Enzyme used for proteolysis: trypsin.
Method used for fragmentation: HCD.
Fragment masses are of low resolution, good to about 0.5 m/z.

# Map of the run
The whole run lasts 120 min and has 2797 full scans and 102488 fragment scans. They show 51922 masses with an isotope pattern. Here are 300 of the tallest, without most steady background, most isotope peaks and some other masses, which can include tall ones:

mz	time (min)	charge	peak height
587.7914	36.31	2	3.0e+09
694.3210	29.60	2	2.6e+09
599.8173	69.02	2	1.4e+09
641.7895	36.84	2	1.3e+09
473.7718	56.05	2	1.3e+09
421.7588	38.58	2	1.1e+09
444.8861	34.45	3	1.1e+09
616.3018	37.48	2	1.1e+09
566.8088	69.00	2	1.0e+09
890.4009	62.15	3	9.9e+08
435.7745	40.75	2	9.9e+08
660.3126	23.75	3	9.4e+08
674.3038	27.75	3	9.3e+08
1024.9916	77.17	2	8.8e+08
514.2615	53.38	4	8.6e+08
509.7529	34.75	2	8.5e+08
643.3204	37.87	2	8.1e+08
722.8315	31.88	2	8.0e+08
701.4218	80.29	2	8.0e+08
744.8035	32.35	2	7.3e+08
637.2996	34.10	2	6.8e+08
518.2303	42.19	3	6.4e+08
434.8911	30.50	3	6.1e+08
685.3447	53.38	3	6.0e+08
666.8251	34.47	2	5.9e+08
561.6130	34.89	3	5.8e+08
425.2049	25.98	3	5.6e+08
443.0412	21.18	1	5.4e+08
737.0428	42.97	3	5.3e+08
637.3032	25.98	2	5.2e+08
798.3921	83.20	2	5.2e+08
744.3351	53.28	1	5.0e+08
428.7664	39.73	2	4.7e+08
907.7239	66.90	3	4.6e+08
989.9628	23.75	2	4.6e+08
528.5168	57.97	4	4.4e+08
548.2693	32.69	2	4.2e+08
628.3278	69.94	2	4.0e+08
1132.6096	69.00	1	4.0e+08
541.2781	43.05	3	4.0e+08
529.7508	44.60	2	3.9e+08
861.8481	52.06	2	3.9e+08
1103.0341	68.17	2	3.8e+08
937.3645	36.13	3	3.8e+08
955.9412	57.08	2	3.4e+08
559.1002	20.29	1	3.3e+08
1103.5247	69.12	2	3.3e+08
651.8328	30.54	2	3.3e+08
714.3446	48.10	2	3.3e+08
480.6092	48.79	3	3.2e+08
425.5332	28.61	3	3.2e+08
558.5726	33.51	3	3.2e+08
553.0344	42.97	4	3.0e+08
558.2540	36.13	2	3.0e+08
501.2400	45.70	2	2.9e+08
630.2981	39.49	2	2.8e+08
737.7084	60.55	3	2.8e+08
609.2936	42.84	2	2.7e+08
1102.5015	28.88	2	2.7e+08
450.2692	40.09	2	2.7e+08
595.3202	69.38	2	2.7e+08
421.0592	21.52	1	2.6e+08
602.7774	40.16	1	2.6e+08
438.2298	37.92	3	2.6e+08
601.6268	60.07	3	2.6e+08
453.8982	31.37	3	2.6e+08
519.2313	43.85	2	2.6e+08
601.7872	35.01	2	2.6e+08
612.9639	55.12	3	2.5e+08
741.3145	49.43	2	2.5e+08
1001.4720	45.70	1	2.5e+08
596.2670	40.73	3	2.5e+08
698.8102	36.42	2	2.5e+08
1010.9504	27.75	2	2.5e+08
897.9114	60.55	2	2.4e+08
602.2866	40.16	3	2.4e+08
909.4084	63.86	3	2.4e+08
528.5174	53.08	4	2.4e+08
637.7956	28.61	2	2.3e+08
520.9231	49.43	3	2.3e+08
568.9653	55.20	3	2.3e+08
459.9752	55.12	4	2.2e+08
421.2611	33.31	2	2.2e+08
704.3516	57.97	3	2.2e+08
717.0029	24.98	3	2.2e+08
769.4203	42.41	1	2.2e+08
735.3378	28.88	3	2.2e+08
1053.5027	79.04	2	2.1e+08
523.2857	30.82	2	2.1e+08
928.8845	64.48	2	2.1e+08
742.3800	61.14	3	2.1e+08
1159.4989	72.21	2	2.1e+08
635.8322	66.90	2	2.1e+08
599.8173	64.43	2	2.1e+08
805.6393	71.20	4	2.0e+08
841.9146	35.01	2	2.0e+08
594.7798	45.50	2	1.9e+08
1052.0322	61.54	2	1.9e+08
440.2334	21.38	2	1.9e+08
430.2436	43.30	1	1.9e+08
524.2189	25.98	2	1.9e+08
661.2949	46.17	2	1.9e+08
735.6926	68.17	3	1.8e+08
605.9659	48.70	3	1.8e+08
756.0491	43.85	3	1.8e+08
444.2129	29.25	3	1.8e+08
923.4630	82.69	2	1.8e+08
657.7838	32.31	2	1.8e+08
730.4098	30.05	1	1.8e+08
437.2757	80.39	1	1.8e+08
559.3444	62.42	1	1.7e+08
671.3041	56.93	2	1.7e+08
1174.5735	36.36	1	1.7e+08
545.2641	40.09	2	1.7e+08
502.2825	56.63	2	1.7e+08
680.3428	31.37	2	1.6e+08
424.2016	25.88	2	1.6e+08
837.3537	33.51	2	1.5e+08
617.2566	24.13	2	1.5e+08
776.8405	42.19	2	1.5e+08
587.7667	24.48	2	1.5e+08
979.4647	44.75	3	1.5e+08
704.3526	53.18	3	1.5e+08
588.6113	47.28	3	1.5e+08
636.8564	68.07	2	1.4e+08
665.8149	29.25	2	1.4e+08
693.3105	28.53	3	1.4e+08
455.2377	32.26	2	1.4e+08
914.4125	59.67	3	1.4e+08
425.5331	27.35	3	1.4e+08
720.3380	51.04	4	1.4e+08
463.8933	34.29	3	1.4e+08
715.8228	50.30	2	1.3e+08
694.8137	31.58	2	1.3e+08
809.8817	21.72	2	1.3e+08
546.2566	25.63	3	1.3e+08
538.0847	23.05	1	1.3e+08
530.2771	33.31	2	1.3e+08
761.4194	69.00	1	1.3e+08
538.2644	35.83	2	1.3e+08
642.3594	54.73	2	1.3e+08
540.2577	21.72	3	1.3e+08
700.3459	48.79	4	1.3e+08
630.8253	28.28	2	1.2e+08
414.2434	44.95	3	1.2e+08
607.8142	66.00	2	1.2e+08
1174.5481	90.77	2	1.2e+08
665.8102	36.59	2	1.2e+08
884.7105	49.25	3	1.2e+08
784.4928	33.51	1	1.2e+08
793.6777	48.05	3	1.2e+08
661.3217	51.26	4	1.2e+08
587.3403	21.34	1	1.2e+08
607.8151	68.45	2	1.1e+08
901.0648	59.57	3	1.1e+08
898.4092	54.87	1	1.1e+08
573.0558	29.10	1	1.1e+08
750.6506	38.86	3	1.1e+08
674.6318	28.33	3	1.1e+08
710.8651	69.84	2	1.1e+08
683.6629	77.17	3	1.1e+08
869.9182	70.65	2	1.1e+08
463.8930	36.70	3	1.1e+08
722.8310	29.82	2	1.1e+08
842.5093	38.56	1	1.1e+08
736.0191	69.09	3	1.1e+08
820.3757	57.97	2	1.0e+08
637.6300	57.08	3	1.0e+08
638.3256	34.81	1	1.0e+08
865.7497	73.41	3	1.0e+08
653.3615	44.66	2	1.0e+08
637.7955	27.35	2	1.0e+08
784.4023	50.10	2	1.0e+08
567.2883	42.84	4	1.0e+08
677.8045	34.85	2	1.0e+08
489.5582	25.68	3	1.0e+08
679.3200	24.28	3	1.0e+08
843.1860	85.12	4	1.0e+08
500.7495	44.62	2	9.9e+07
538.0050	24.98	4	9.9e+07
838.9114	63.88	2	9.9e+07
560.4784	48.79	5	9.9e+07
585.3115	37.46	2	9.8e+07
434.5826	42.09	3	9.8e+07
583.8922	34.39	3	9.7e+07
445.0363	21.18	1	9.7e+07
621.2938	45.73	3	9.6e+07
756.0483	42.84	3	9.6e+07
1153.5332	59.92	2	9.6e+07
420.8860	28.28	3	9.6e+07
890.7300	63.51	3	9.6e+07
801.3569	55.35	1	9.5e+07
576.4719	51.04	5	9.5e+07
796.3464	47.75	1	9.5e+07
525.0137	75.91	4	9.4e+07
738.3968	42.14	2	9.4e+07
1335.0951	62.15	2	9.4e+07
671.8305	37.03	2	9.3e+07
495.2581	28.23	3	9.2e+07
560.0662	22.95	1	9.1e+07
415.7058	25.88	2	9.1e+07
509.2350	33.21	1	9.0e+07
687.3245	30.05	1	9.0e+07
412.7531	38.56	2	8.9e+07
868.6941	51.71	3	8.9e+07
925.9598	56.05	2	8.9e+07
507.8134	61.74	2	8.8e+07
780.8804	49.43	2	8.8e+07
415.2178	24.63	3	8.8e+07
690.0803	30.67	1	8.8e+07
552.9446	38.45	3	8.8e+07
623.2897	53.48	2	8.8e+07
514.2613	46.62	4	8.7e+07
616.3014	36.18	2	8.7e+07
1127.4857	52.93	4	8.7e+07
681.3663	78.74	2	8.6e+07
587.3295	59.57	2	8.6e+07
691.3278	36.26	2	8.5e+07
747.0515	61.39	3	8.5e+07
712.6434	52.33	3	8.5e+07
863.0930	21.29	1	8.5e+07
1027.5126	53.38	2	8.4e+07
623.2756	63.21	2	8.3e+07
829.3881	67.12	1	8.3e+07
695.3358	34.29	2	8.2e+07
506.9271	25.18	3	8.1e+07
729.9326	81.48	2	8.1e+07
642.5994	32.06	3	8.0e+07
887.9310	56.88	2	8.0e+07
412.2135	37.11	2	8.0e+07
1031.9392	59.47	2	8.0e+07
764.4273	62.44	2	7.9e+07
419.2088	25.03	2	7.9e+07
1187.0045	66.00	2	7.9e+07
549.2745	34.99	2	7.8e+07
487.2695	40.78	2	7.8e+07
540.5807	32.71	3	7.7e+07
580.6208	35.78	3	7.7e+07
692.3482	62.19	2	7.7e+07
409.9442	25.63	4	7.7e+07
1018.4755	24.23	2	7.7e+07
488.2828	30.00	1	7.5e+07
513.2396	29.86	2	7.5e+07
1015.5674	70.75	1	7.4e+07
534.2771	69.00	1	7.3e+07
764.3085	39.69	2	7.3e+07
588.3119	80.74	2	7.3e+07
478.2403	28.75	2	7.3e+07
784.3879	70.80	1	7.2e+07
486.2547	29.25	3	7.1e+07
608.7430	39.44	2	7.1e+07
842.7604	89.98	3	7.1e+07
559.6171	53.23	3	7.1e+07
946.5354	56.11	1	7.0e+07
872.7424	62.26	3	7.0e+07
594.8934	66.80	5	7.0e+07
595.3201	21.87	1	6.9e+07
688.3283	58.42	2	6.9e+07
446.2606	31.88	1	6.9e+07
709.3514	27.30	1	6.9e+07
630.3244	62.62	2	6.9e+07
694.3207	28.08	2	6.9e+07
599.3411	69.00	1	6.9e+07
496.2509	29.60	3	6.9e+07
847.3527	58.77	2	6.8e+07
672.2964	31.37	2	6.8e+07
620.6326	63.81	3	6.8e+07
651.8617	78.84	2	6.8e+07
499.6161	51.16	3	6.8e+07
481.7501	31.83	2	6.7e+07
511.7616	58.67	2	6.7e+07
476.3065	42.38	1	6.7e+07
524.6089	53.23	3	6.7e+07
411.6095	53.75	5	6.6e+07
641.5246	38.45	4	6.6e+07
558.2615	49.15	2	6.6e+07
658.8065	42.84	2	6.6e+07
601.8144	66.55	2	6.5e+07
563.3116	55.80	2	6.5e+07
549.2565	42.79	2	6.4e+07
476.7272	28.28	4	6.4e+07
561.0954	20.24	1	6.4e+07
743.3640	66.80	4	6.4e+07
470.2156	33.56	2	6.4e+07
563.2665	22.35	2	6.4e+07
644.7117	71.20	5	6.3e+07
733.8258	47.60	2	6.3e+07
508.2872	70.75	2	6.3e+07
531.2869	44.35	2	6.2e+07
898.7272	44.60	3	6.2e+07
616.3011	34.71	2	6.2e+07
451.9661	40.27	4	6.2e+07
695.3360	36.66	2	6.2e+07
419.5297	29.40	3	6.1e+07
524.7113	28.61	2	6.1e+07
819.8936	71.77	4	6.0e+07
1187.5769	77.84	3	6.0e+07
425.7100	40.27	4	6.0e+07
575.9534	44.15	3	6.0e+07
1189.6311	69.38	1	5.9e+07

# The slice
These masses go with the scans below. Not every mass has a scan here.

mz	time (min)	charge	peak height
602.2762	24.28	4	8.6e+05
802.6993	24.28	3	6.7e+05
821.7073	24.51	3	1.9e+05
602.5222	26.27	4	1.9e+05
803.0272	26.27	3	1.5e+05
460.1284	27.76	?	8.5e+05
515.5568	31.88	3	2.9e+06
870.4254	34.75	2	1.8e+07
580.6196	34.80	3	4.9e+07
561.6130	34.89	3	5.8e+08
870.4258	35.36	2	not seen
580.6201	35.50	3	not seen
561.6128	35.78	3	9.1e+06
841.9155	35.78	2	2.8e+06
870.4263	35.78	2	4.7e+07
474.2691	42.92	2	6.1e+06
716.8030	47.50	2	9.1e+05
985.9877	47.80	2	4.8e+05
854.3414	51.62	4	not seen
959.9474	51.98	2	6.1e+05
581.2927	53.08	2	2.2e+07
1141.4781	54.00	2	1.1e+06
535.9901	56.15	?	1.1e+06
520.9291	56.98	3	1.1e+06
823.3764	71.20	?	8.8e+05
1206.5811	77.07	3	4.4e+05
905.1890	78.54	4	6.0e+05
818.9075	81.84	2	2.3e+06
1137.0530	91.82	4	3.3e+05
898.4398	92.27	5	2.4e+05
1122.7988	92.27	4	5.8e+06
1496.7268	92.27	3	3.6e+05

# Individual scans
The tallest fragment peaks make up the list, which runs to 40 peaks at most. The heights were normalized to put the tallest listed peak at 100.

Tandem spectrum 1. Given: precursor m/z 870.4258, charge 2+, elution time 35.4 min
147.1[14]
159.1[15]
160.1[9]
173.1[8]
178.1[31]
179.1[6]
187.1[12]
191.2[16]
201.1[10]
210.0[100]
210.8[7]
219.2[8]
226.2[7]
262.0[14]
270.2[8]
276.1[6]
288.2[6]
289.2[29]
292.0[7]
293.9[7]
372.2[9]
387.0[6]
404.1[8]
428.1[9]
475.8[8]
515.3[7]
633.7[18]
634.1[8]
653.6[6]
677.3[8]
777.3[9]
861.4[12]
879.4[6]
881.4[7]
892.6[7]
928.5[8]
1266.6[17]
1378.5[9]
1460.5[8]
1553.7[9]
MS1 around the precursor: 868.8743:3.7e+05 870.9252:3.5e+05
Marked peaks: 633.7 y10++; 1266.6 y10; 159.1 a2; 147.1 y1; 187.1 b2; 861.4 precursor-H2O++; 777.3 y13++; 1553.7 y13; 677.3 y11++; 928.5 y7; 387.0 b4
Call: SVAESPQLH(cam)EEESLK - outside chance, 15%; alternatively SVAESPQLHEEE(cam)SLK - outside chance, 10%; alternatively SVAESPQLHEE(cam)ESLK - outside chance, 5%; alternatively SVAESPQLHE(cam)EESLK - outside chance, 5%

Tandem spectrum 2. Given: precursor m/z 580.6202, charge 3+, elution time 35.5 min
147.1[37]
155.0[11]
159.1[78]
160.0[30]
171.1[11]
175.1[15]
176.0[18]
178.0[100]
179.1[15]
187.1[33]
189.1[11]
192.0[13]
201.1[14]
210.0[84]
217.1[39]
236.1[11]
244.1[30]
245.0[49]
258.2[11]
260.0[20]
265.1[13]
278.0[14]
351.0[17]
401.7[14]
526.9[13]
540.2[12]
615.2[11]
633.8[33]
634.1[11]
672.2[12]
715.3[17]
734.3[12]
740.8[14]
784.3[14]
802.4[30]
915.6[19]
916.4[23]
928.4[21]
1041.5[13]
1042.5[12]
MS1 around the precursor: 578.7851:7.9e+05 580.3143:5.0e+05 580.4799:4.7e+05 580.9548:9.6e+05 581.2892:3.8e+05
Marked peaks: 159.1 a2; 147.1 y1; 187.1 b2; 633.8 y10++; 928.4 y7; 260.0 y2; 740.8 b13++; 1041.5 y8; 734.3 y6; 258.2 b3
Call: SVAESPQLH(cam)EEESLK - favoured, 65%

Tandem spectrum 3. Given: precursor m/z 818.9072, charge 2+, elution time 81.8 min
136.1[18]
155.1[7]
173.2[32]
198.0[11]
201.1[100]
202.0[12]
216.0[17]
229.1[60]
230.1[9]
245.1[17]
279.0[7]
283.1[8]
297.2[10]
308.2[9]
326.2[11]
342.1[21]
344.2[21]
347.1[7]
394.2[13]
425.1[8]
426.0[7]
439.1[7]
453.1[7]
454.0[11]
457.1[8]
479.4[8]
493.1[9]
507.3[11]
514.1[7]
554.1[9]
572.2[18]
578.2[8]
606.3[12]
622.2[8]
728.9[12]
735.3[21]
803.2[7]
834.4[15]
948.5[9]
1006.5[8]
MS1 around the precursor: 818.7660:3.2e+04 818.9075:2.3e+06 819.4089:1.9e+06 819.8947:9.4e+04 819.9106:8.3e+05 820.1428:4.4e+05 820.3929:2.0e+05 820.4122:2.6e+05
Marked peaks: 201.1 a2; 229.1 b2; 735.3 b6; 342.1 b3; 136.1 immonium Y; 572.2 b5; 245.1 y2; 834.4 b7; 948.5 b8; 457.1 b4; 439.1 b4-H2O
Call: DLLDDYVNTQGASLL - secure, 99%

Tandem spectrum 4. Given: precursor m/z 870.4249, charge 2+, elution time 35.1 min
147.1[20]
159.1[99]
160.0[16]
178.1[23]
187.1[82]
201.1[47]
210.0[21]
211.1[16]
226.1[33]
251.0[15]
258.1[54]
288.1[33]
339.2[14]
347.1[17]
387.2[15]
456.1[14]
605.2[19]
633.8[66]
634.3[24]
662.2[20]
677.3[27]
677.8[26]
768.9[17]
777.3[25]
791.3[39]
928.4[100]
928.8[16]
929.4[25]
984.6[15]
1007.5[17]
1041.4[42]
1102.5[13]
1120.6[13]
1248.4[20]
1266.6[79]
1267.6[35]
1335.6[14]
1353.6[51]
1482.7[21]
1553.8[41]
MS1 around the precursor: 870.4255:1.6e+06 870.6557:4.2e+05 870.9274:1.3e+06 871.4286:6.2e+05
Marked peaks: 928.4 y7; 159.1 a2; 187.1 b2; 1266.6 y10; 633.8 y10++; 258.1 b3; 1353.6 y11; 1041.4 y8; 1553.8 y13; 791.3 y6; 1267.6 y10 13C; 677.3 y11++; 777.3 y13++; 1482.7 y12; 147.1 y1; 605.2 y5; 347.1 y3; 387.2 b4; 1335.6 y11-H2O; 456.1 b5-H2O
Call: SVAESPQLHE(cam)EESLK - outside chance, 30%; alternatively SVAESPQLHEE(cam)ESLK - outside chance, 20%; alternatively SVAESPQLHEEE(cam)SLK - outside chance, 20%

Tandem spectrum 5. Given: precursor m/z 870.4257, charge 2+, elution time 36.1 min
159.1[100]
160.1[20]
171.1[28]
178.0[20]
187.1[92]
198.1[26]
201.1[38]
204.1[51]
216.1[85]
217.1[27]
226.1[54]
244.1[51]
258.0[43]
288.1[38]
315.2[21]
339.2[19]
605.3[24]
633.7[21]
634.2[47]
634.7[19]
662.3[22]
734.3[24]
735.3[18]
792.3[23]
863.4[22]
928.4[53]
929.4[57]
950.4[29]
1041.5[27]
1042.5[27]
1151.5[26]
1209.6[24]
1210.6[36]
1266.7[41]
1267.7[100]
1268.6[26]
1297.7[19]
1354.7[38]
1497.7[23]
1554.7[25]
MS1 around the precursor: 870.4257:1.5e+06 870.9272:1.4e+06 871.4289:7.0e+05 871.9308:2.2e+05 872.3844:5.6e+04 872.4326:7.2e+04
Marked peaks: 159.1 a2; 187.1 b2; 928.4 y7; 634.2 y10++; 258.0 b3; 1266.7 y10; 1041.5 y8; 605.3 y5; 734.3 y6
Call: SVAESPQLH(cam)EEESLK - favoured, 65%

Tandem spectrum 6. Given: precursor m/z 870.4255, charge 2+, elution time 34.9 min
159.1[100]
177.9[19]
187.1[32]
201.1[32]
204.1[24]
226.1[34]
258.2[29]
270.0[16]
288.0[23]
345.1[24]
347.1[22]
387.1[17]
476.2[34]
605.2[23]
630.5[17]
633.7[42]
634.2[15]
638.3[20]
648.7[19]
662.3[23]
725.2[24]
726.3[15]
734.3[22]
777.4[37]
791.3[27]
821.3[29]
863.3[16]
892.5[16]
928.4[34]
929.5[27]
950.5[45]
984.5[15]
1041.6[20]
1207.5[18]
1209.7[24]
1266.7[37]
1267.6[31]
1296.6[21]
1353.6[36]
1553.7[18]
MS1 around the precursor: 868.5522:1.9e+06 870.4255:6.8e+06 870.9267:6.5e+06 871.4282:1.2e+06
Marked peaks: 159.1 a2; 633.7 y10++; 777.4 y13++; 1266.7 y10; 1353.6 y11; 476.2 y4; 928.4 y7; 187.1 b2; 1267.6 y10 13C; 258.2 b3; 605.2 y5; 347.1 y3; 734.3 y6; 1041.6 y8; 1553.7 y13; 387.1 b4
Call: SVAESPQLH(cam)EEESLK - uncertain, 45%; alternatively SVAESPQLHEE(cam)ESLK - outside chance, 15%; alternatively SVAESPQLHE(cam)EESLK - outside chance, 10%

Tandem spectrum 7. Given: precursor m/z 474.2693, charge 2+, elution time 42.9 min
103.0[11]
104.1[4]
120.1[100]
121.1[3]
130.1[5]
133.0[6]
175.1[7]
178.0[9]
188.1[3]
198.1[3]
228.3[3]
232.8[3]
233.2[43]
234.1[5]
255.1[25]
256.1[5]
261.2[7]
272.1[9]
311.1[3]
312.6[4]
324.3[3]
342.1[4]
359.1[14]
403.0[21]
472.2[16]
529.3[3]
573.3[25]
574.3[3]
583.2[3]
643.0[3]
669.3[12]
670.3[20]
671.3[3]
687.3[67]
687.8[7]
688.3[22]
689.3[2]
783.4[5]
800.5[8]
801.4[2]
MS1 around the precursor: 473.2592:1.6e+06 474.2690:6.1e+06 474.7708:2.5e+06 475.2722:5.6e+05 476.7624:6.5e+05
Marked peaks: 687.3 y6; 233.2 a2; 573.3 y5; 255.1 y2-NH3; 670.3 y6-NH3; 472.2 y4; 359.1 y3; 669.3 y6-H2O; 272.1 y2; 800.5 y7; 175.1 y1; 261.2 b2; 783.4 y7-NH3; 342.1 y3-NH3; 671.3 y6-NH3 13C; 574.3 y5 13C; 801.4 y7 13C
Call: FLNTLSPR - secure, 99%

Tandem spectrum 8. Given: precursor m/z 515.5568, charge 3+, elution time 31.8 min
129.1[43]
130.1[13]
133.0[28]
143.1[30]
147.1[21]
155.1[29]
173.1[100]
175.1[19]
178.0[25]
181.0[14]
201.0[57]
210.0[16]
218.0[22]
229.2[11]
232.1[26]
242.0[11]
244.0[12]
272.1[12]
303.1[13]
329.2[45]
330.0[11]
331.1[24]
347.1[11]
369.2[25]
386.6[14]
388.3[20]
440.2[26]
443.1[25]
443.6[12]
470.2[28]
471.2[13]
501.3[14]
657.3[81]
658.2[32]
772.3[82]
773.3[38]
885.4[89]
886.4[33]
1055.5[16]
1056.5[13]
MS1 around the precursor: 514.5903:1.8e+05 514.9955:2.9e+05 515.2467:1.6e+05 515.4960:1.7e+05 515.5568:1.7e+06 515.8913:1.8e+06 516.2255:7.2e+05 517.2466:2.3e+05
Marked peaks: 173.1 a2; 885.4 y8; 772.3 y7; 657.3 y6; 201.0 b2; 329.2 y6++; 886.4 y8 13C; 658.2 y6 13C; 232.1 y2; 440.2 y4; 443.1 y8++ or y12-H2O+++; 369.2 y3; 175.1 y1; 1055.5 y10; 386.6 y7++; 1056.5 y10 13C
Call: AEEC(cam)GILDGC(cam)AHGR - secure, 99%

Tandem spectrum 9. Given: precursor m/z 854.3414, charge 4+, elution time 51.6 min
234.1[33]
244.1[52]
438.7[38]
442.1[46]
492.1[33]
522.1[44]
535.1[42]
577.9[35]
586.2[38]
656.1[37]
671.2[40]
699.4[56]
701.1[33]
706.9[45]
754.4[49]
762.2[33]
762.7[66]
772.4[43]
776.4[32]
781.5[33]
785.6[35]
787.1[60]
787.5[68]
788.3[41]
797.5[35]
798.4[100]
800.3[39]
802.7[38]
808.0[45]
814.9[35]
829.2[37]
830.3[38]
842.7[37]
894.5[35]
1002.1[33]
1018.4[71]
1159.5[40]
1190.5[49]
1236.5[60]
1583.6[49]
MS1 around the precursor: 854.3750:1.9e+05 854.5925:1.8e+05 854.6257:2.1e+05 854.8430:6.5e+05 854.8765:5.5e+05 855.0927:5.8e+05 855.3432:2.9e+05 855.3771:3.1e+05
Marked peaks: 798.4 b7; 1018.4 y8; 787.5 y18+++; 699.4 b6; 1583.6 y12; 535.1 y5; 586.2 b5; 234.1 y2
Call: (cam)-KVDADLVC(cam)PDFC(cam)C(cam)GHC(cam)YNQYC(cam)C(cam)SDVSK - outside chance, 35%

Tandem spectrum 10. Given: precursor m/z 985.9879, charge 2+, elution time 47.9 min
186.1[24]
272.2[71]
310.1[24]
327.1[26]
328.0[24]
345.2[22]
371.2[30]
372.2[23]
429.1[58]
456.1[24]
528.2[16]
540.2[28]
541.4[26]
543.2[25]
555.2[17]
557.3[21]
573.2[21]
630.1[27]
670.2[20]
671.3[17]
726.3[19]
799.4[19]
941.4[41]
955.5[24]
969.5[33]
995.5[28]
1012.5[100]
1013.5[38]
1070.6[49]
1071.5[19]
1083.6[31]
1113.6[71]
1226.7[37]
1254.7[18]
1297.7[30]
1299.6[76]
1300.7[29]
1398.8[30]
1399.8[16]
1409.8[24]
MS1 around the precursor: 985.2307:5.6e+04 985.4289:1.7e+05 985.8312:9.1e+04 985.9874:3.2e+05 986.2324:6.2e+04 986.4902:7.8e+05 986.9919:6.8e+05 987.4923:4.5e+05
Marked peaks: 1012.5 y11; 1299.6 y14; 429.1 y5; 941.4 y10; 1013.5 y11 13C; 1083.6 y12; 1398.8 y15; 1300.7 y14 13C; 995.5 y11-NH3; 540.2 y6-NH3; 456.1 b4-H2O; 372.2 y4; 557.3 y6; 573.2 b5; 670.2 y7; 799.4 y8; 555.2 b5-H2O; 1399.8 y15 13C
Call: ESEQVVSEAAAAEIQGPGAK - secure, 98%

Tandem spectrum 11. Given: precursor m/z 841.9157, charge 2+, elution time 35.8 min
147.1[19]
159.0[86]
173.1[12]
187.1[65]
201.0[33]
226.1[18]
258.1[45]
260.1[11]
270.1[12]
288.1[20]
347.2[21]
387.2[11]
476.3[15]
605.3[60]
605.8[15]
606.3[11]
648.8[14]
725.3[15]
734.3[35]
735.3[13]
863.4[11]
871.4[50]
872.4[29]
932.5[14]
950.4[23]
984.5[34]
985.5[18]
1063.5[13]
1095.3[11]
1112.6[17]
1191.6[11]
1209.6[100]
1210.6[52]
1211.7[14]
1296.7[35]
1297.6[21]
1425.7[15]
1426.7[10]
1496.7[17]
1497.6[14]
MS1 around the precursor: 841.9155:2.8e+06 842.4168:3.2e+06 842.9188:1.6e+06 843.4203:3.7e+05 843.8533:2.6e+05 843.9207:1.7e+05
Marked peaks: 1209.6 y10; 159.0 a2; 187.1 b2; 605.3 y5; 1210.6 y10 13C; 871.4 y7; 258.1 b3; 1296.7 y11; 734.3 y6; 984.5 y8; 872.4 y7 13C; 1297.6 y11 13C; 347.2 y3; 147.1 y1; 985.5 y8 13C; 1496.7 y13; 1112.6 y9; 476.3 y4; 1425.7 y12; 648.8 y11++; 932.5 b9-NH3; 1497.6 y13 13C; 735.3 y6 13C; 387.2 b4; 260.1 y2; 1191.6 y10-H2O; 1426.7 y12 13C
Call: SVAESPQLHEEESLK - secure, 99%

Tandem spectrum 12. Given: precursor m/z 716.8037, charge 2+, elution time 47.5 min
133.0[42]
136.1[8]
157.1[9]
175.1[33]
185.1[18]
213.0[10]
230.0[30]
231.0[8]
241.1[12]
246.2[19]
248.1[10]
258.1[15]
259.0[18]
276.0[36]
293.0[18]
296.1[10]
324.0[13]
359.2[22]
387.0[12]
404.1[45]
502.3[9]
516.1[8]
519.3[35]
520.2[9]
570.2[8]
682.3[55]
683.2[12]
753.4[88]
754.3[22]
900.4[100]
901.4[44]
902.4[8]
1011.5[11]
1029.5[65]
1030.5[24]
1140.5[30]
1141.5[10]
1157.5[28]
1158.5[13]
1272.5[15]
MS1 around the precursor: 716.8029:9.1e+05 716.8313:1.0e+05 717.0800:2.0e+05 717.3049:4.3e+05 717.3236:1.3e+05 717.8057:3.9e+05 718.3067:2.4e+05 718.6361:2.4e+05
Marked peaks: 900.4 y7; 753.4 y6; 1029.5 y8; 682.3 y5; 404.1 b3; 901.4 y7 13C; 133.0 a1; 276.0 b2; 519.3 y4; 175.1 y1; 1140.5 y9-NH3; 1157.5 y9; 1030.5 y8 13C; 754.3 y6 13C; 359.2 y3; 246.2 y2; 259.0 b2-NH3; 258.1 b2-H2O; 1272.5 y10; 1158.5 y9 13C; 683.2 y5 13C; 387.0 b3-NH3; 1011.5 y8-H2O; 248.1 a2; 1141.5 y9-NH3 13C; 157.1 y1-H2O; 502.3 y4-NH3; 520.2 y4 13C; 136.1 immonium Y; 516.1 b4-NH3; 570.2 y9-H2O++
Call: C(cam)DQEFAYC(cam)LAR - secure, 99%

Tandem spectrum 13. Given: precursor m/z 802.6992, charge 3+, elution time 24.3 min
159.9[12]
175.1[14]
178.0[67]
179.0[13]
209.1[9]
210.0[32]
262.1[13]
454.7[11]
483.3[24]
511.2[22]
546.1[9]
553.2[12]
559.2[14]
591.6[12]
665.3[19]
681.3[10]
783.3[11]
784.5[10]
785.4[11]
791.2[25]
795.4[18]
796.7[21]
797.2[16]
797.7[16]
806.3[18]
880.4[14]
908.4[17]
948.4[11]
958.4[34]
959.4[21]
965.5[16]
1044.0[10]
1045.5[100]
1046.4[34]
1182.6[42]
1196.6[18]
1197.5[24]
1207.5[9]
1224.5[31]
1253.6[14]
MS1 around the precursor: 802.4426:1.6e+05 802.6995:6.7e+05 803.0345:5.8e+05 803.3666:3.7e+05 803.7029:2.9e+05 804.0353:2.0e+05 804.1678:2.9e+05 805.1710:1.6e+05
Marked peaks: 1045.5 y8; 1182.6 y9; 958.4 y7; 1046.4 y8 13C; 1224.5 b13; 483.3 b10++ or a5; 511.2 b5; 796.7 precursor-H2O+++; 959.4 y7 13C; 665.3 b7; 795.4 y6; 806.3 b16++; 908.4 b9; 965.5 b10; 1253.6 y10; 880.4 a9; 175.1 y1; 553.2 y4; 948.4 y17++ or b10-NH3; 454.7 b9++ or b14+++; 681.3 y5; 1207.5 b13-NH3
Call: RPGAEPGNEGSTAHSYNQYSQR - secure, 99%

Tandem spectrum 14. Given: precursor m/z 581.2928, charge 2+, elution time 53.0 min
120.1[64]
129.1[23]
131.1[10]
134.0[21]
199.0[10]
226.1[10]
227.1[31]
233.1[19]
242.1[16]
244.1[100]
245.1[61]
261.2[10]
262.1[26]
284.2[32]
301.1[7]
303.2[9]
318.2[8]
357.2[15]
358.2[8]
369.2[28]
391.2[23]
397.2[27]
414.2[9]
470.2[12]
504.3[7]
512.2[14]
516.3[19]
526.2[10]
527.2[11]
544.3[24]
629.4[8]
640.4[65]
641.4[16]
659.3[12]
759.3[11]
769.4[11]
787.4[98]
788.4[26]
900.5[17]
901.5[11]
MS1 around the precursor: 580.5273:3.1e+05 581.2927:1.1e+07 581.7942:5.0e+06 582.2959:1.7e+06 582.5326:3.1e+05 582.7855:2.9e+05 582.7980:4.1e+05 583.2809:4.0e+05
Marked peaks: 244.1 b2; 787.4 b7; 640.4 b6; 120.1 immonium F; 227.1 b2-NH3; 788.4 b7 13C; 262.1 y2; 134.0 y1; 900.5 b8; 641.4 b6 13C; 357.2 y3-H2O; 470.2 b4; 527.2 b5; 901.5 b8 13C; 769.4 b7-H2O; 759.3 a7; 226.1 b2-H2O; 504.3 y4-H2O
Call: KDPEGLFLQD - secure, 99%

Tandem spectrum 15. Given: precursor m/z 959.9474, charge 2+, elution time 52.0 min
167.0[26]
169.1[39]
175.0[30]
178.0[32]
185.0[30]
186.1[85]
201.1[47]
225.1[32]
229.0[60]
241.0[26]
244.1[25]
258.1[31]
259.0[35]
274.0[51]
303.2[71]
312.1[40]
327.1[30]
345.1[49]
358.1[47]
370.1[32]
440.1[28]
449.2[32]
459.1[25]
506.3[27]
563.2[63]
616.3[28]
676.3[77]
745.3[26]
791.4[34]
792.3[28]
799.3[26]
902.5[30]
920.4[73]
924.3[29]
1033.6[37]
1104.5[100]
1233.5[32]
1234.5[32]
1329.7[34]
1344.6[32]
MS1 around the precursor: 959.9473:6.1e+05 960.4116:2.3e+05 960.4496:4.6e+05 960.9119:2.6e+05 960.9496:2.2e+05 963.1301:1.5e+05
Marked peaks: 1104.5 y11; 676.3 y7; 920.4 y9; 563.2 y6; 229.0 b2; 358.1 b3; 201.1 a2; 1033.6 y10; 791.4 y8; 1233.5 y12; 449.2 y4; 902.5 y9-H2O; 506.3 y5; 459.1 a4
Call: VEEEAQEALEDLGGSQSK - secure, 99%

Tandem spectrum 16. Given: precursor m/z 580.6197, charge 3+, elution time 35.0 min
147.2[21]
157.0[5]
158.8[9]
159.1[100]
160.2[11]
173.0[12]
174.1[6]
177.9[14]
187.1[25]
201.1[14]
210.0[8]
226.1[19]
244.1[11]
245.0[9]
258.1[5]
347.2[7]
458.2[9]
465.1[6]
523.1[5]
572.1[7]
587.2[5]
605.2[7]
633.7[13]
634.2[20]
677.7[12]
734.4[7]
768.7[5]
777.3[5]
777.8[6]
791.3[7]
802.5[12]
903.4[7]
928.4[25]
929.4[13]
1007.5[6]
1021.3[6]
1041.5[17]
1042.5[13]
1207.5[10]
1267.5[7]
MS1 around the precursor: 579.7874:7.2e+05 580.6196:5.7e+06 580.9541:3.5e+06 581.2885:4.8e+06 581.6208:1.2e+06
Relative to scan 11, the neutral mass is about 57.02 Da heavier. The peaks in common include that scan's b2, b3, y1, y3, y5 and y6. Shifted by that mass, divided by the ion's charge: scan 11's y7 to 928.4, y8 to 1041.5, y11++ to 677.7.
Marked peaks: 159.1 a2; 928.4 y7; 187.1 b2; 147.2 y1; 634.2 y10++; 1041.5 y8; 929.4 y7 13C; 1042.5 y8 13C; 677.7 y11++; 458.2 y4-H2O; 605.2 y5; 734.4 y6; 347.2 y3; 777.8 y13++; 258.1 b3
Call: SVAESPQLH(cam)EEESLK - uncertain, 55%; alternatively SVAESPQLHE(cam)EESLK - outside chance, 15%

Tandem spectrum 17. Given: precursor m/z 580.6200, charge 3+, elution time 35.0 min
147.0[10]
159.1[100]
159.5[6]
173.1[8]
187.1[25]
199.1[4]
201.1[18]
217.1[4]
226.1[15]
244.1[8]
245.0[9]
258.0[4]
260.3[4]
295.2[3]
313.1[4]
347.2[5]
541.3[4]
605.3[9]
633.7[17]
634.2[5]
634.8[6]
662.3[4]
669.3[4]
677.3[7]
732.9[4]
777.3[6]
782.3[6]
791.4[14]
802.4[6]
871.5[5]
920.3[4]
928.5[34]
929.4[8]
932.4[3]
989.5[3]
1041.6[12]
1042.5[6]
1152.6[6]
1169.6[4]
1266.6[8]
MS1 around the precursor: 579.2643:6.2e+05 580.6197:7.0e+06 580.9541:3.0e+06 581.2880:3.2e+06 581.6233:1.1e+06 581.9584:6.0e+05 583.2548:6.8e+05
Marked peaks: 159.1 a2; 928.5 y7; 187.1 b2; 633.7 y10++; 791.4 y6; 1041.6 y8; 147.0 y1; 605.3 y5; 929.4 y7 13C; 1266.6 y10; 677.3 y11++; 777.3 y13++; 1152.6 y9-NH3; 1042.5 y8 13C; 347.2 y3; 260.3 y2; 258.0 b3; 1169.6 y9; 932.4 b9-NH3
Call: SVAESPQLHE(cam)EESLK - outside chance, 25%; alternatively SVAESPQLHEEE(cam)SLK - outside chance, 20%; alternatively SVAESPQLHEE(cam)ESLK - outside chance, 20%

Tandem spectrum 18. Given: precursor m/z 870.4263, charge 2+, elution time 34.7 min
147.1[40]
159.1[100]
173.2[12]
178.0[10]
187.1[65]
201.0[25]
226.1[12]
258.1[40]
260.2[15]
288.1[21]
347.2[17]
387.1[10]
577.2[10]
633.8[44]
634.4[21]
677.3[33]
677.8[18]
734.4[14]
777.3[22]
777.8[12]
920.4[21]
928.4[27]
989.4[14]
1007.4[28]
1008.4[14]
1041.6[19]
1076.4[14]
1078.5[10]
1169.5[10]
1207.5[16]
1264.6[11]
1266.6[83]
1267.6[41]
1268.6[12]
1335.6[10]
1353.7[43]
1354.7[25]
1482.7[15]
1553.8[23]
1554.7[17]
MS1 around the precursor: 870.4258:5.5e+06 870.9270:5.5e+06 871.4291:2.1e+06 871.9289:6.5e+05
Relative to scan 11, the neutral mass is about 57.02 Da heavier. The peaks in common include that scan's b2, b3, b4, y1, y2, y3 and y6. Shifted by that mass: scan 11's y7 to 928.4, y8 to 1041.6, y9 to 1169.5, y10 to 1266.6, y11 to 1353.7.
Marked peaks: 159.1 a2; 1266.6 y10; 187.1 b2; 633.8 y10++; 1353.7 y11; 1267.6 y10 13C; 147.1 y1; 258.1 b3; 677.3 y11++; 928.4 y7; 1354.7 y11 13C; 1553.8 y13; 777.3 y13++; 1041.6 y8; 347.2 y3; 1554.7 y13 13C; 260.2 y2; 1482.7 y12; 734.4 y6; 989.4 b9-NH3; 1264.6 b11; 387.1 b4; 1169.5 y9; 1335.6 y11-H2O
Call: SVAESPQLH(cam)EEESLK - favoured, 65%

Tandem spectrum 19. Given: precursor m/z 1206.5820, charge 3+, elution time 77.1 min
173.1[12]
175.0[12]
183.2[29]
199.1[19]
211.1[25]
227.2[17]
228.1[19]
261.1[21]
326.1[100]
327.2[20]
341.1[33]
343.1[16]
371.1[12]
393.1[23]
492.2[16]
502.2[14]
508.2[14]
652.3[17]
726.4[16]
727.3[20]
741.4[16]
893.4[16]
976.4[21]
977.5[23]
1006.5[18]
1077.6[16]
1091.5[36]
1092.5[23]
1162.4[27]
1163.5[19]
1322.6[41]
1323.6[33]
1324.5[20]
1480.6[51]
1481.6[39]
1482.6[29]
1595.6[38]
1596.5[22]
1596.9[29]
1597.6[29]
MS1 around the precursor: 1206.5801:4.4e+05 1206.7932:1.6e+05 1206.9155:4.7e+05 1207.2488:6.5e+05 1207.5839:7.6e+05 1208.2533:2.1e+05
Marked peaks: no ion series assigned
Call: no confident match

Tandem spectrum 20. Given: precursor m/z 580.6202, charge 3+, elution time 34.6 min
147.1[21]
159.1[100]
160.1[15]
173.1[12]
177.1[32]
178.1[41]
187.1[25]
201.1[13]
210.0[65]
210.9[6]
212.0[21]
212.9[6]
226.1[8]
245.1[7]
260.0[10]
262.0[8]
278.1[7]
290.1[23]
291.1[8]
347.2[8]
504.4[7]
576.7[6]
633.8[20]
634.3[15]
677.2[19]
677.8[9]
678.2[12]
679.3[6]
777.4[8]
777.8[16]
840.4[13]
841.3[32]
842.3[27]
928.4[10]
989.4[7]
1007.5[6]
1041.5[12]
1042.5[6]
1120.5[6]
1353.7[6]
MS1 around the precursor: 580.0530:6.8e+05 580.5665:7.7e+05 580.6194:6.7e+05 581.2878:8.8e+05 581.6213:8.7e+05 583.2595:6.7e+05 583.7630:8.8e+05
Marked peaks: 159.1 a2; 187.1 b2; 147.1 y1; 633.8 y10++; 677.2 y11++; 777.8 y13++; 1041.5 y8; 928.4 y7; 260.0 y2; 347.2 y3; 989.4 b9-NH3; 1353.7 y11; 1042.5 y8 13C
Call: SVAESPQLH(cam)EEESLK - outside chance, 35%; alternatively SVAESPQLHEE(cam)ESLK - outside chance, 15%; alternatively SVAESPQLHEEE(cam)SLK - outside chance, 15%; alternatively SVAESPQLHE(cam)EESLK - outside chance, 15%

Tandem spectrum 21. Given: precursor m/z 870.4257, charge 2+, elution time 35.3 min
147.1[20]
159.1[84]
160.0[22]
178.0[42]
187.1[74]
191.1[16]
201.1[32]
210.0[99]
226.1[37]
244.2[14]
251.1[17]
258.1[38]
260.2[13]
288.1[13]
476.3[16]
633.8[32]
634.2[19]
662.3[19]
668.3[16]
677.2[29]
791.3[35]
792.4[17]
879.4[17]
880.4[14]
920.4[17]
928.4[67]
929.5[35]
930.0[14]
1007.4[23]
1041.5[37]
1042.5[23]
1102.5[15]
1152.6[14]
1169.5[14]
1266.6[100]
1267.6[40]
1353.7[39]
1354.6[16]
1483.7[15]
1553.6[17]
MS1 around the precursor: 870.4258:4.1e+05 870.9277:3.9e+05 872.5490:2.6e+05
Relative to scan 11, this peptide measures about 57.02 Da heavier. The peaks in common include scan 11's b2, b3, y1, y2 and y4. Moved by the same mass: scan 11's y5 to 662.3, y6 to 791.3, y7 to 928.4, y8 to 1041.5, y9 to 1169.5.
Marked peaks: 1266.6 y10; 159.1 a2; 187.1 b2; 928.4 y7; 1267.6 y10 13C; 1353.7 y11; 258.1 b3; 1041.5 y8; 791.3 y6; 929.5 y7 13C; 633.8 y10++; 677.2 y11++; 1042.5 y8 13C; 147.1 y1; 662.3 y5; 1553.6 y13; 792.4 y6 13C; 1354.6 y11 13C; 668.3 y11-H2O++; 476.3 y4; 1169.5 y9; 260.2 y2
Call: SVAESPQLHEE(cam)ESLK - favoured, 75%; alternatively SVAESPQLHE(cam)EESLK - outside chance, 5%; alternatively SVAESPQLHEEE(cam)SLK - outside chance, 5%

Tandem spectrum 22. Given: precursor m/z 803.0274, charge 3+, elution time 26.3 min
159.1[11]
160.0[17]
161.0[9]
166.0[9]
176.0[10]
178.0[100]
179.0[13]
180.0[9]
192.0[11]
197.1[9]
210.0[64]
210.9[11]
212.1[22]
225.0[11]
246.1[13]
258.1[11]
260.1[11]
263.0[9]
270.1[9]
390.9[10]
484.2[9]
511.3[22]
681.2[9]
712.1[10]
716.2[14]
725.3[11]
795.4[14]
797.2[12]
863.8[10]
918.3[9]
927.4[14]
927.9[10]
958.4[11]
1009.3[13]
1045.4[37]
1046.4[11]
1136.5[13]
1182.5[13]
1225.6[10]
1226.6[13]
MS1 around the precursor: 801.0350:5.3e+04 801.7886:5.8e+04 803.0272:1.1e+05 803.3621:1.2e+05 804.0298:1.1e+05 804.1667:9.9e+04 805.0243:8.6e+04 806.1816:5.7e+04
Compared with scan 13, the neutral mass is about 0.98 Da heavier. Recurring here: scan 13's b5, y5, y6, y7, y8 and y9.
Marked peaks: 1045.4 y8; 511.3 b5; 795.4 y6; 1182.5 y9; 1009.3 b19++; 1136.5 b12-H2O; 797.2 precursor-H2O+++; 958.4 y7; 1046.4 y8 13C; 725.3 b15++; 863.8 b17++; 927.9 b18++; 1225.6 b13; 390.9 b8++; 681.2 y5; 484.2 b15+++ or b10++
Call: RPGAEPGN(deam)EGSTAHSYNQYSQR - probable, 85%

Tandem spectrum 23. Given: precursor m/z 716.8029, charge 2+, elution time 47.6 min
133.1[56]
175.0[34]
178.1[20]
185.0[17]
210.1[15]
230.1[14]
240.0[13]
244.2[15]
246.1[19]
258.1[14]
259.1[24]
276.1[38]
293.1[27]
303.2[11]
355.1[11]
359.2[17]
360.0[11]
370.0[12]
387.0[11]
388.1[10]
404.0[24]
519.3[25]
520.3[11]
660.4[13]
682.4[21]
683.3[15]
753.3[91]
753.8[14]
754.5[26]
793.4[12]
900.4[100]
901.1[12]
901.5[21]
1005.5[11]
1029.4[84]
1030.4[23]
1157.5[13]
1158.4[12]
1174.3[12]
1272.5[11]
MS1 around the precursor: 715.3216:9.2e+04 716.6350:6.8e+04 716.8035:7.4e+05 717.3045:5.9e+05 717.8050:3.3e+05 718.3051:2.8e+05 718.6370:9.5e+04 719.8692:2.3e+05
The same precursor as scan 12 and at about the same time. Recurring here: that scan's y3, y4, y5, y6, y7, y8, y9 and y10.
Marked peaks: 900.4 y7; 753.3 y6; 1029.4 y8; 133.1 a1; 276.1 b2; 175.0 y1; 519.3 y4; 404.0 b3; 1030.4 y8 13C; 682.4 y5; 246.1 y2; 359.2 y3; 258.1 b2-H2O; 1157.5 y9; 1158.4 y9 13C; 1272.5 y10; 520.3 y4 13C; 387.0 b3-NH3
Call: C(cam)DQEFAYC(cam)LAR - secure, 99%

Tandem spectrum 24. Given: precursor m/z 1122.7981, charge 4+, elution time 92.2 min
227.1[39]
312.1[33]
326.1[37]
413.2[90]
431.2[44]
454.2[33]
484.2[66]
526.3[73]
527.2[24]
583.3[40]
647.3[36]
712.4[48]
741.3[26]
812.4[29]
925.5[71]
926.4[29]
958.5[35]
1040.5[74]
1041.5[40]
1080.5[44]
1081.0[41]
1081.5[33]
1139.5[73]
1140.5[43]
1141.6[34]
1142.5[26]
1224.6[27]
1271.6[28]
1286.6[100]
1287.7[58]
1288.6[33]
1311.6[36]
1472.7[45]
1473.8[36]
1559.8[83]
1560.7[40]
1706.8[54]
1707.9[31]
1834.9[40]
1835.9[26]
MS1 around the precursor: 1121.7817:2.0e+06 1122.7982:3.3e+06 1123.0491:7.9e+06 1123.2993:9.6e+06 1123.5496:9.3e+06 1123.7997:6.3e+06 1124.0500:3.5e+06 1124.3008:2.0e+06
Marked peaks: 1286.6 y11; 413.2 b4-H2O; 1559.8 y13; 1040.5 y9; 1139.5 y10; 526.3 b5-H2O; 925.5 y8; 484.2 y4; 1287.7 y11 13C; 1706.8 y14; 712.4 y6; 1472.7 y12; 1080.5 y18++; 431.2 b4; 1140.5 y10 13C; 1834.9 y15; 1041.5 y9 13C; 1560.7 y13 13C; 583.3 y5; 1473.8 y12 13C; 312.1 b3-H2O; 1707.9 y14 13C; 926.4 y8 13C; 1224.6 b12-H2O; 1835.9 y15 13C; 527.2 b5-H2O 13C
Call: DTLTISGKPEVTC(cam)VVVDVGQDDPEVQFSWFVDNVEVHTAR - probable, 90%

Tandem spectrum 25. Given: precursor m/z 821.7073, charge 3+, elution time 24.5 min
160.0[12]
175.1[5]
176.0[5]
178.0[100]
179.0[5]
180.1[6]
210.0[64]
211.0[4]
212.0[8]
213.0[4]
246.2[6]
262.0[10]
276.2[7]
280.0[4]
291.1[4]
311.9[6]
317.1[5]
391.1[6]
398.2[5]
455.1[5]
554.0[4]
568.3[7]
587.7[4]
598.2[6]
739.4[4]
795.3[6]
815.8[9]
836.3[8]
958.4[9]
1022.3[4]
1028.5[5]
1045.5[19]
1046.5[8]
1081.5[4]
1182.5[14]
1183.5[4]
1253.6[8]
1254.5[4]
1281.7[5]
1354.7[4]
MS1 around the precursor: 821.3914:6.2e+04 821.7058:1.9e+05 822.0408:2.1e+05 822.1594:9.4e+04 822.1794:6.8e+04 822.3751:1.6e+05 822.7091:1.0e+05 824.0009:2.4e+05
Marked peaks: 1045.5 y8; 1182.5 y9; 958.4 y7; 815.8 precursor-H2O+++; 1046.5 y8 13C; 1253.6 y10; 836.3 b8; 568.3 b5; 795.3 y6; 175.1 y1; 398.2 y6++; 1022.3 b10; 1354.7 y11; 1254.5 y10 13C; 1183.5 y9 13C
Call: (cam)-RPGAEPGNEGSTAHSYNQYSQR - outside chance, 25%; alternatively RPGAE(cam)PGNEGSTAHSYNQYSQR - outside chance, 15%

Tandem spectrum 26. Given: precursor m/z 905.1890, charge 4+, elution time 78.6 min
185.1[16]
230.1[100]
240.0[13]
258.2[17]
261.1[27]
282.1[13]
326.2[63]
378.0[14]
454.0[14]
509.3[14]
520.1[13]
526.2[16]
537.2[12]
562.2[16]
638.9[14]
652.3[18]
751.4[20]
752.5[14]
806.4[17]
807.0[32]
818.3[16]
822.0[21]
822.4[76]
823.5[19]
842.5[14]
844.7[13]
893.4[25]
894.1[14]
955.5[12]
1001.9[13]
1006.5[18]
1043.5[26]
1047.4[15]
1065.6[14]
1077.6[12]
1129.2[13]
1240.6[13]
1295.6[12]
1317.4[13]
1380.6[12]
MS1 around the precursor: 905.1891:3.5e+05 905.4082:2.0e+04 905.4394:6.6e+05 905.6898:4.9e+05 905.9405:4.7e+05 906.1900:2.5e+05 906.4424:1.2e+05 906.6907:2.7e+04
Marked peaks: no ion series assigned
Call: unassigned

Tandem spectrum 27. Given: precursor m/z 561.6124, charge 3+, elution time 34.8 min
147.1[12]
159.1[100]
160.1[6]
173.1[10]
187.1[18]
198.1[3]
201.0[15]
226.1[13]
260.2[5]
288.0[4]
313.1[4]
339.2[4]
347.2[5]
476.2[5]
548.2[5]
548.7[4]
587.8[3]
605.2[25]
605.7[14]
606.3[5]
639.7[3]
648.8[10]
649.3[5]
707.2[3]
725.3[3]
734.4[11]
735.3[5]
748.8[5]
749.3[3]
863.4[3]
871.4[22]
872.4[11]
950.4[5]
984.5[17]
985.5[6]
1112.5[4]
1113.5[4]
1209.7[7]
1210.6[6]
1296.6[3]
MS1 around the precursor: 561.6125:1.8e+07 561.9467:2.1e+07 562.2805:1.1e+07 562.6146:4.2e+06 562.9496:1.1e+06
The same neutral mass as scan 11, in a different charge state. The peaks in common include that scan's y5, y6, y7, y8, y9, y10, y11 and y11++.
Marked peaks: 159.1 a2; 605.2 y5; 871.4 y7; 187.1 b2; 984.5 y8; 605.7 y10++; 147.1 y1; 734.4 y6; 872.4 y7 13C; 648.8 y11++; 1209.7 y10; 1210.6 y10 13C; 985.5 y8 13C; 476.2 y4; 735.3 y6 13C; 748.8 y13++; 347.2 y3; 260.2 y2; 1112.5 y9; 1296.6 y11
Call: SVAESPQLHEEESLK - secure, 99%

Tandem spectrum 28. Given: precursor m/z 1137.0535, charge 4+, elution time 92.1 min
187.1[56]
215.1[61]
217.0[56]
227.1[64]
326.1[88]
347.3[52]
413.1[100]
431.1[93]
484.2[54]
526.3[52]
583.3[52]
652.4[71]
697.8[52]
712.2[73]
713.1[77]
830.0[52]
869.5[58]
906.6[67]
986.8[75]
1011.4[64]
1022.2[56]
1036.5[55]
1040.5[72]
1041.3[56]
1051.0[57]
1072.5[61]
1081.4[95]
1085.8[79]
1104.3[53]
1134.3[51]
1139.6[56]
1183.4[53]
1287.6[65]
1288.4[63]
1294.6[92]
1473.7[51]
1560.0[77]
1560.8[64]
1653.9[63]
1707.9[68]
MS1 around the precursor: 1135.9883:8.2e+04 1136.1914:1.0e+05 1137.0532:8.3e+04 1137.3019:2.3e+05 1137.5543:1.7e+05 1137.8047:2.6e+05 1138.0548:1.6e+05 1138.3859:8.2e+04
Marked peaks: no ion series assigned
Call: no reliable match

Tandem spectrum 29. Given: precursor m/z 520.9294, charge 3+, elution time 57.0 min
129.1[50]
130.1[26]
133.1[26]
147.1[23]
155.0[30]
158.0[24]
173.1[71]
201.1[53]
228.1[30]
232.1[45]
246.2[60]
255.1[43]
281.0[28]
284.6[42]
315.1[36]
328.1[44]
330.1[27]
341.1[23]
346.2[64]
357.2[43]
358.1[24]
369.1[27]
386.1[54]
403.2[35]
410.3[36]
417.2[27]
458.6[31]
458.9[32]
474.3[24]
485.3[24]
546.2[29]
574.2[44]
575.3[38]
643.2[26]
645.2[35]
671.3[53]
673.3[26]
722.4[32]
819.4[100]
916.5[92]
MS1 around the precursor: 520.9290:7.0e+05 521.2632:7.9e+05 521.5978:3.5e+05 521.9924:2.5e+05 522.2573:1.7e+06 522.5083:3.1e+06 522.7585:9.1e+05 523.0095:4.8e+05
Marked peaks: 819.4 y7; 916.5 y8; 173.1 a2; 246.2 y2; 386.1 b4; 201.1 b2; 129.1 y1-H2O; 575.3 y5; 315.1 b3; 410.3 y7++; 645.2 b6; 458.9 y8++; 722.4 y6; 546.2 b5; 369.1 b4-NH3; 474.3 y4; 158.0 b3++; 147.1 y1
Call: AENAC(cam)VPPFTVEVK - secure, 99%

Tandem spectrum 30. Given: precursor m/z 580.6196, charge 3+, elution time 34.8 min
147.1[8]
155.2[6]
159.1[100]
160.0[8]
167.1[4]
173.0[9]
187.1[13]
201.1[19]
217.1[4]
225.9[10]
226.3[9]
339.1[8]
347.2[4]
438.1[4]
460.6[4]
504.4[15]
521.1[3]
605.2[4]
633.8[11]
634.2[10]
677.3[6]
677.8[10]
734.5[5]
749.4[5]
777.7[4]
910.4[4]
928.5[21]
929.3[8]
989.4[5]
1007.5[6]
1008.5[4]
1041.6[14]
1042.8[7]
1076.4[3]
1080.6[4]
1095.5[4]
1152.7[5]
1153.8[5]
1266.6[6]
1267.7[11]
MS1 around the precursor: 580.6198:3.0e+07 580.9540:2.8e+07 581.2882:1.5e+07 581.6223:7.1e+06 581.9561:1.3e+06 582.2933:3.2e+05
Marked peaks: no ion series assigned
Call: unidentified

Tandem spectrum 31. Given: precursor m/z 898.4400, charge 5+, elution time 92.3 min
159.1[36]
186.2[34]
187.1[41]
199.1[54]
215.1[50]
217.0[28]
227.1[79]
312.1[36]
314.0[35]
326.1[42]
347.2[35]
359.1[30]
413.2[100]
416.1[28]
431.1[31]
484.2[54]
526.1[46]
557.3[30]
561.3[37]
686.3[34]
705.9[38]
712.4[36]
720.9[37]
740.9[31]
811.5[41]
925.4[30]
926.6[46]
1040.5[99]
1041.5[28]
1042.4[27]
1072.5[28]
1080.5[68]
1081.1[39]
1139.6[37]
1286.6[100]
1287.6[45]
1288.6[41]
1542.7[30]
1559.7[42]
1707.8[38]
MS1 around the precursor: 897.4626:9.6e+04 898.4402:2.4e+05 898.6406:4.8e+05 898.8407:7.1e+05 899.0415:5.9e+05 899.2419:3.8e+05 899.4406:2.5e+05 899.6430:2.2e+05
The same neutral mass as scan 24, at another charge and at about the same time. Recurring here: scan 24's y4, y6, y8, y9, y10, y11, y13 and y18++.
Marked peaks: 1286.6 y11; 413.2 b4-H2O; 1040.5 y9; 1080.5 y18++; 484.2 y4; 199.1 b2-H2O; 1287.6 y11 13C; 1559.7 y13; 811.5 y7; 1139.6 y10; 312.1 b3-H2O; 712.4 y6; 159.1 immonium W; 347.2 y3; 431.1 b4; 925.4 y8; 217.0 b2; 1041.5 y9 13C
Call: DTLTISGKPEVTC(cam)VVVDVGQDDPEVQFSWFVDNVEVHTAR - probable, 90%

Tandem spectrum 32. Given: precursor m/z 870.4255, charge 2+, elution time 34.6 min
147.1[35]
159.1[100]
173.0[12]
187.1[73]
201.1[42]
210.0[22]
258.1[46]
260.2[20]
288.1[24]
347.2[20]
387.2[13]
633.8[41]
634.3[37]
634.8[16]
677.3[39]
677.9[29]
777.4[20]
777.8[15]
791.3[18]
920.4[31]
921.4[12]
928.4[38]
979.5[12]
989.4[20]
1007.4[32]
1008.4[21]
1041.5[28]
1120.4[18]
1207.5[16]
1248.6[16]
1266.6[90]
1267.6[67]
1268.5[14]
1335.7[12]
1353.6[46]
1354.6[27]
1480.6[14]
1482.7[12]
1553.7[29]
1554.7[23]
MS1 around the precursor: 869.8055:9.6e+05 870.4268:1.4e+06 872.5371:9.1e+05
Marked peaks: 159.1 a2; 1266.6 y10; 187.1 b2; 1267.6 y10 13C; 1353.6 y11; 258.1 b3; 633.8 y10++; 677.3 y11++; 928.4 y7; 147.1 y1; 1553.7 y13; 1041.5 y8; 1354.6 y11 13C; 1554.7 y13 13C; 347.2 y3; 777.4 y13++; 260.2 y2; 791.3 y6; 1207.5 b11; 1248.6 y10-H2O; 1480.6 b13; 387.2 b4; 1482.7 y12; 1335.7 y11-H2O
Call: SVAESPQLHEEE(cam)SLK - uncertain, 45%; alternatively SVAESPQLHEE(cam)ESLK - outside chance, 15%; alternatively SVAESPQLHE(cam)EESLK - outside chance, 15%

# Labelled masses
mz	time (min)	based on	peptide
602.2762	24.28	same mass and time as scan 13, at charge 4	RPGAEPGNEGSTAHSYNQYSQR
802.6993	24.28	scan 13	RPGAEPGNEGSTAHSYNQYSQR
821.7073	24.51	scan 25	(cam)-RPGAEPGNEGSTAHSYNQYSQR (only a guess)
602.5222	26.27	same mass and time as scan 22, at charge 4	RPGAEPGN(deam)EGSTAHSYNQYSQR
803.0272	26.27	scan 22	RPGAEPGN(deam)EGSTAHSYNQYSQR
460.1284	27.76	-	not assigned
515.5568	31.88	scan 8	AEEC(cam)GILDGC(cam)AHGR
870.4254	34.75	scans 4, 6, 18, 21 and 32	SVAESPQLHEE(cam)ESLK (site uncertain)
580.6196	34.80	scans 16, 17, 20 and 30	SVAESPQLH(cam)EEESLK (uncertain)
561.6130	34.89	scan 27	SVAESPQLHEEESLK
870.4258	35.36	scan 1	SVAESPQLH(cam)EEESLK (only a guess)
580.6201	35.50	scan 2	SVAESPQLH(cam)EEESLK (uncertain)
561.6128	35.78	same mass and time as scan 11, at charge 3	SVAESPQLHEEESLK
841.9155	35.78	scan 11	SVAESPQLHEEESLK
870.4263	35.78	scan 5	SVAESPQLH(cam)EEESLK (uncertain)
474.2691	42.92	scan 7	FLNTLSPR
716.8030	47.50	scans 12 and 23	C(cam)DQEFAYC(cam)LAR
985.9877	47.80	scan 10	ESEQVVSEAAAAEIQGPGAK
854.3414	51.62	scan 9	(cam)-KVDADLVC(cam)PDFC(cam)C(cam)GHC(cam)YNQYC(cam)C(cam)SDVSK (only a guess)
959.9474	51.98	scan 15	VEEEAQEALEDLGGSQSK
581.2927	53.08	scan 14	KDPEGLFLQD
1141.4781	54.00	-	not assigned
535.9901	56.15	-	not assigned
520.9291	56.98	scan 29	AENAC(cam)VPPFTVEVK
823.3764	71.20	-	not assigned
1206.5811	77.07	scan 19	not assigned
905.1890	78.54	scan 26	not assigned
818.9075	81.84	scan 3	DLLDDYVNTQGASLL
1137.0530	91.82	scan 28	not assigned
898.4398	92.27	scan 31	DTLTISGKPEVTC(cam)VVVDVGQDDPEVQFSWFVDNVEVHTAR
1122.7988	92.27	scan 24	DTLTISGKPEVTC(cam)VVVDVGQDDPEVQFSWFVDNVEVHTAR
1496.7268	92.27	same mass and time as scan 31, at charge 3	DTLTISGKPEVTC(cam)VVVDVGQDDPEVQFSWFVDNVEVHTAR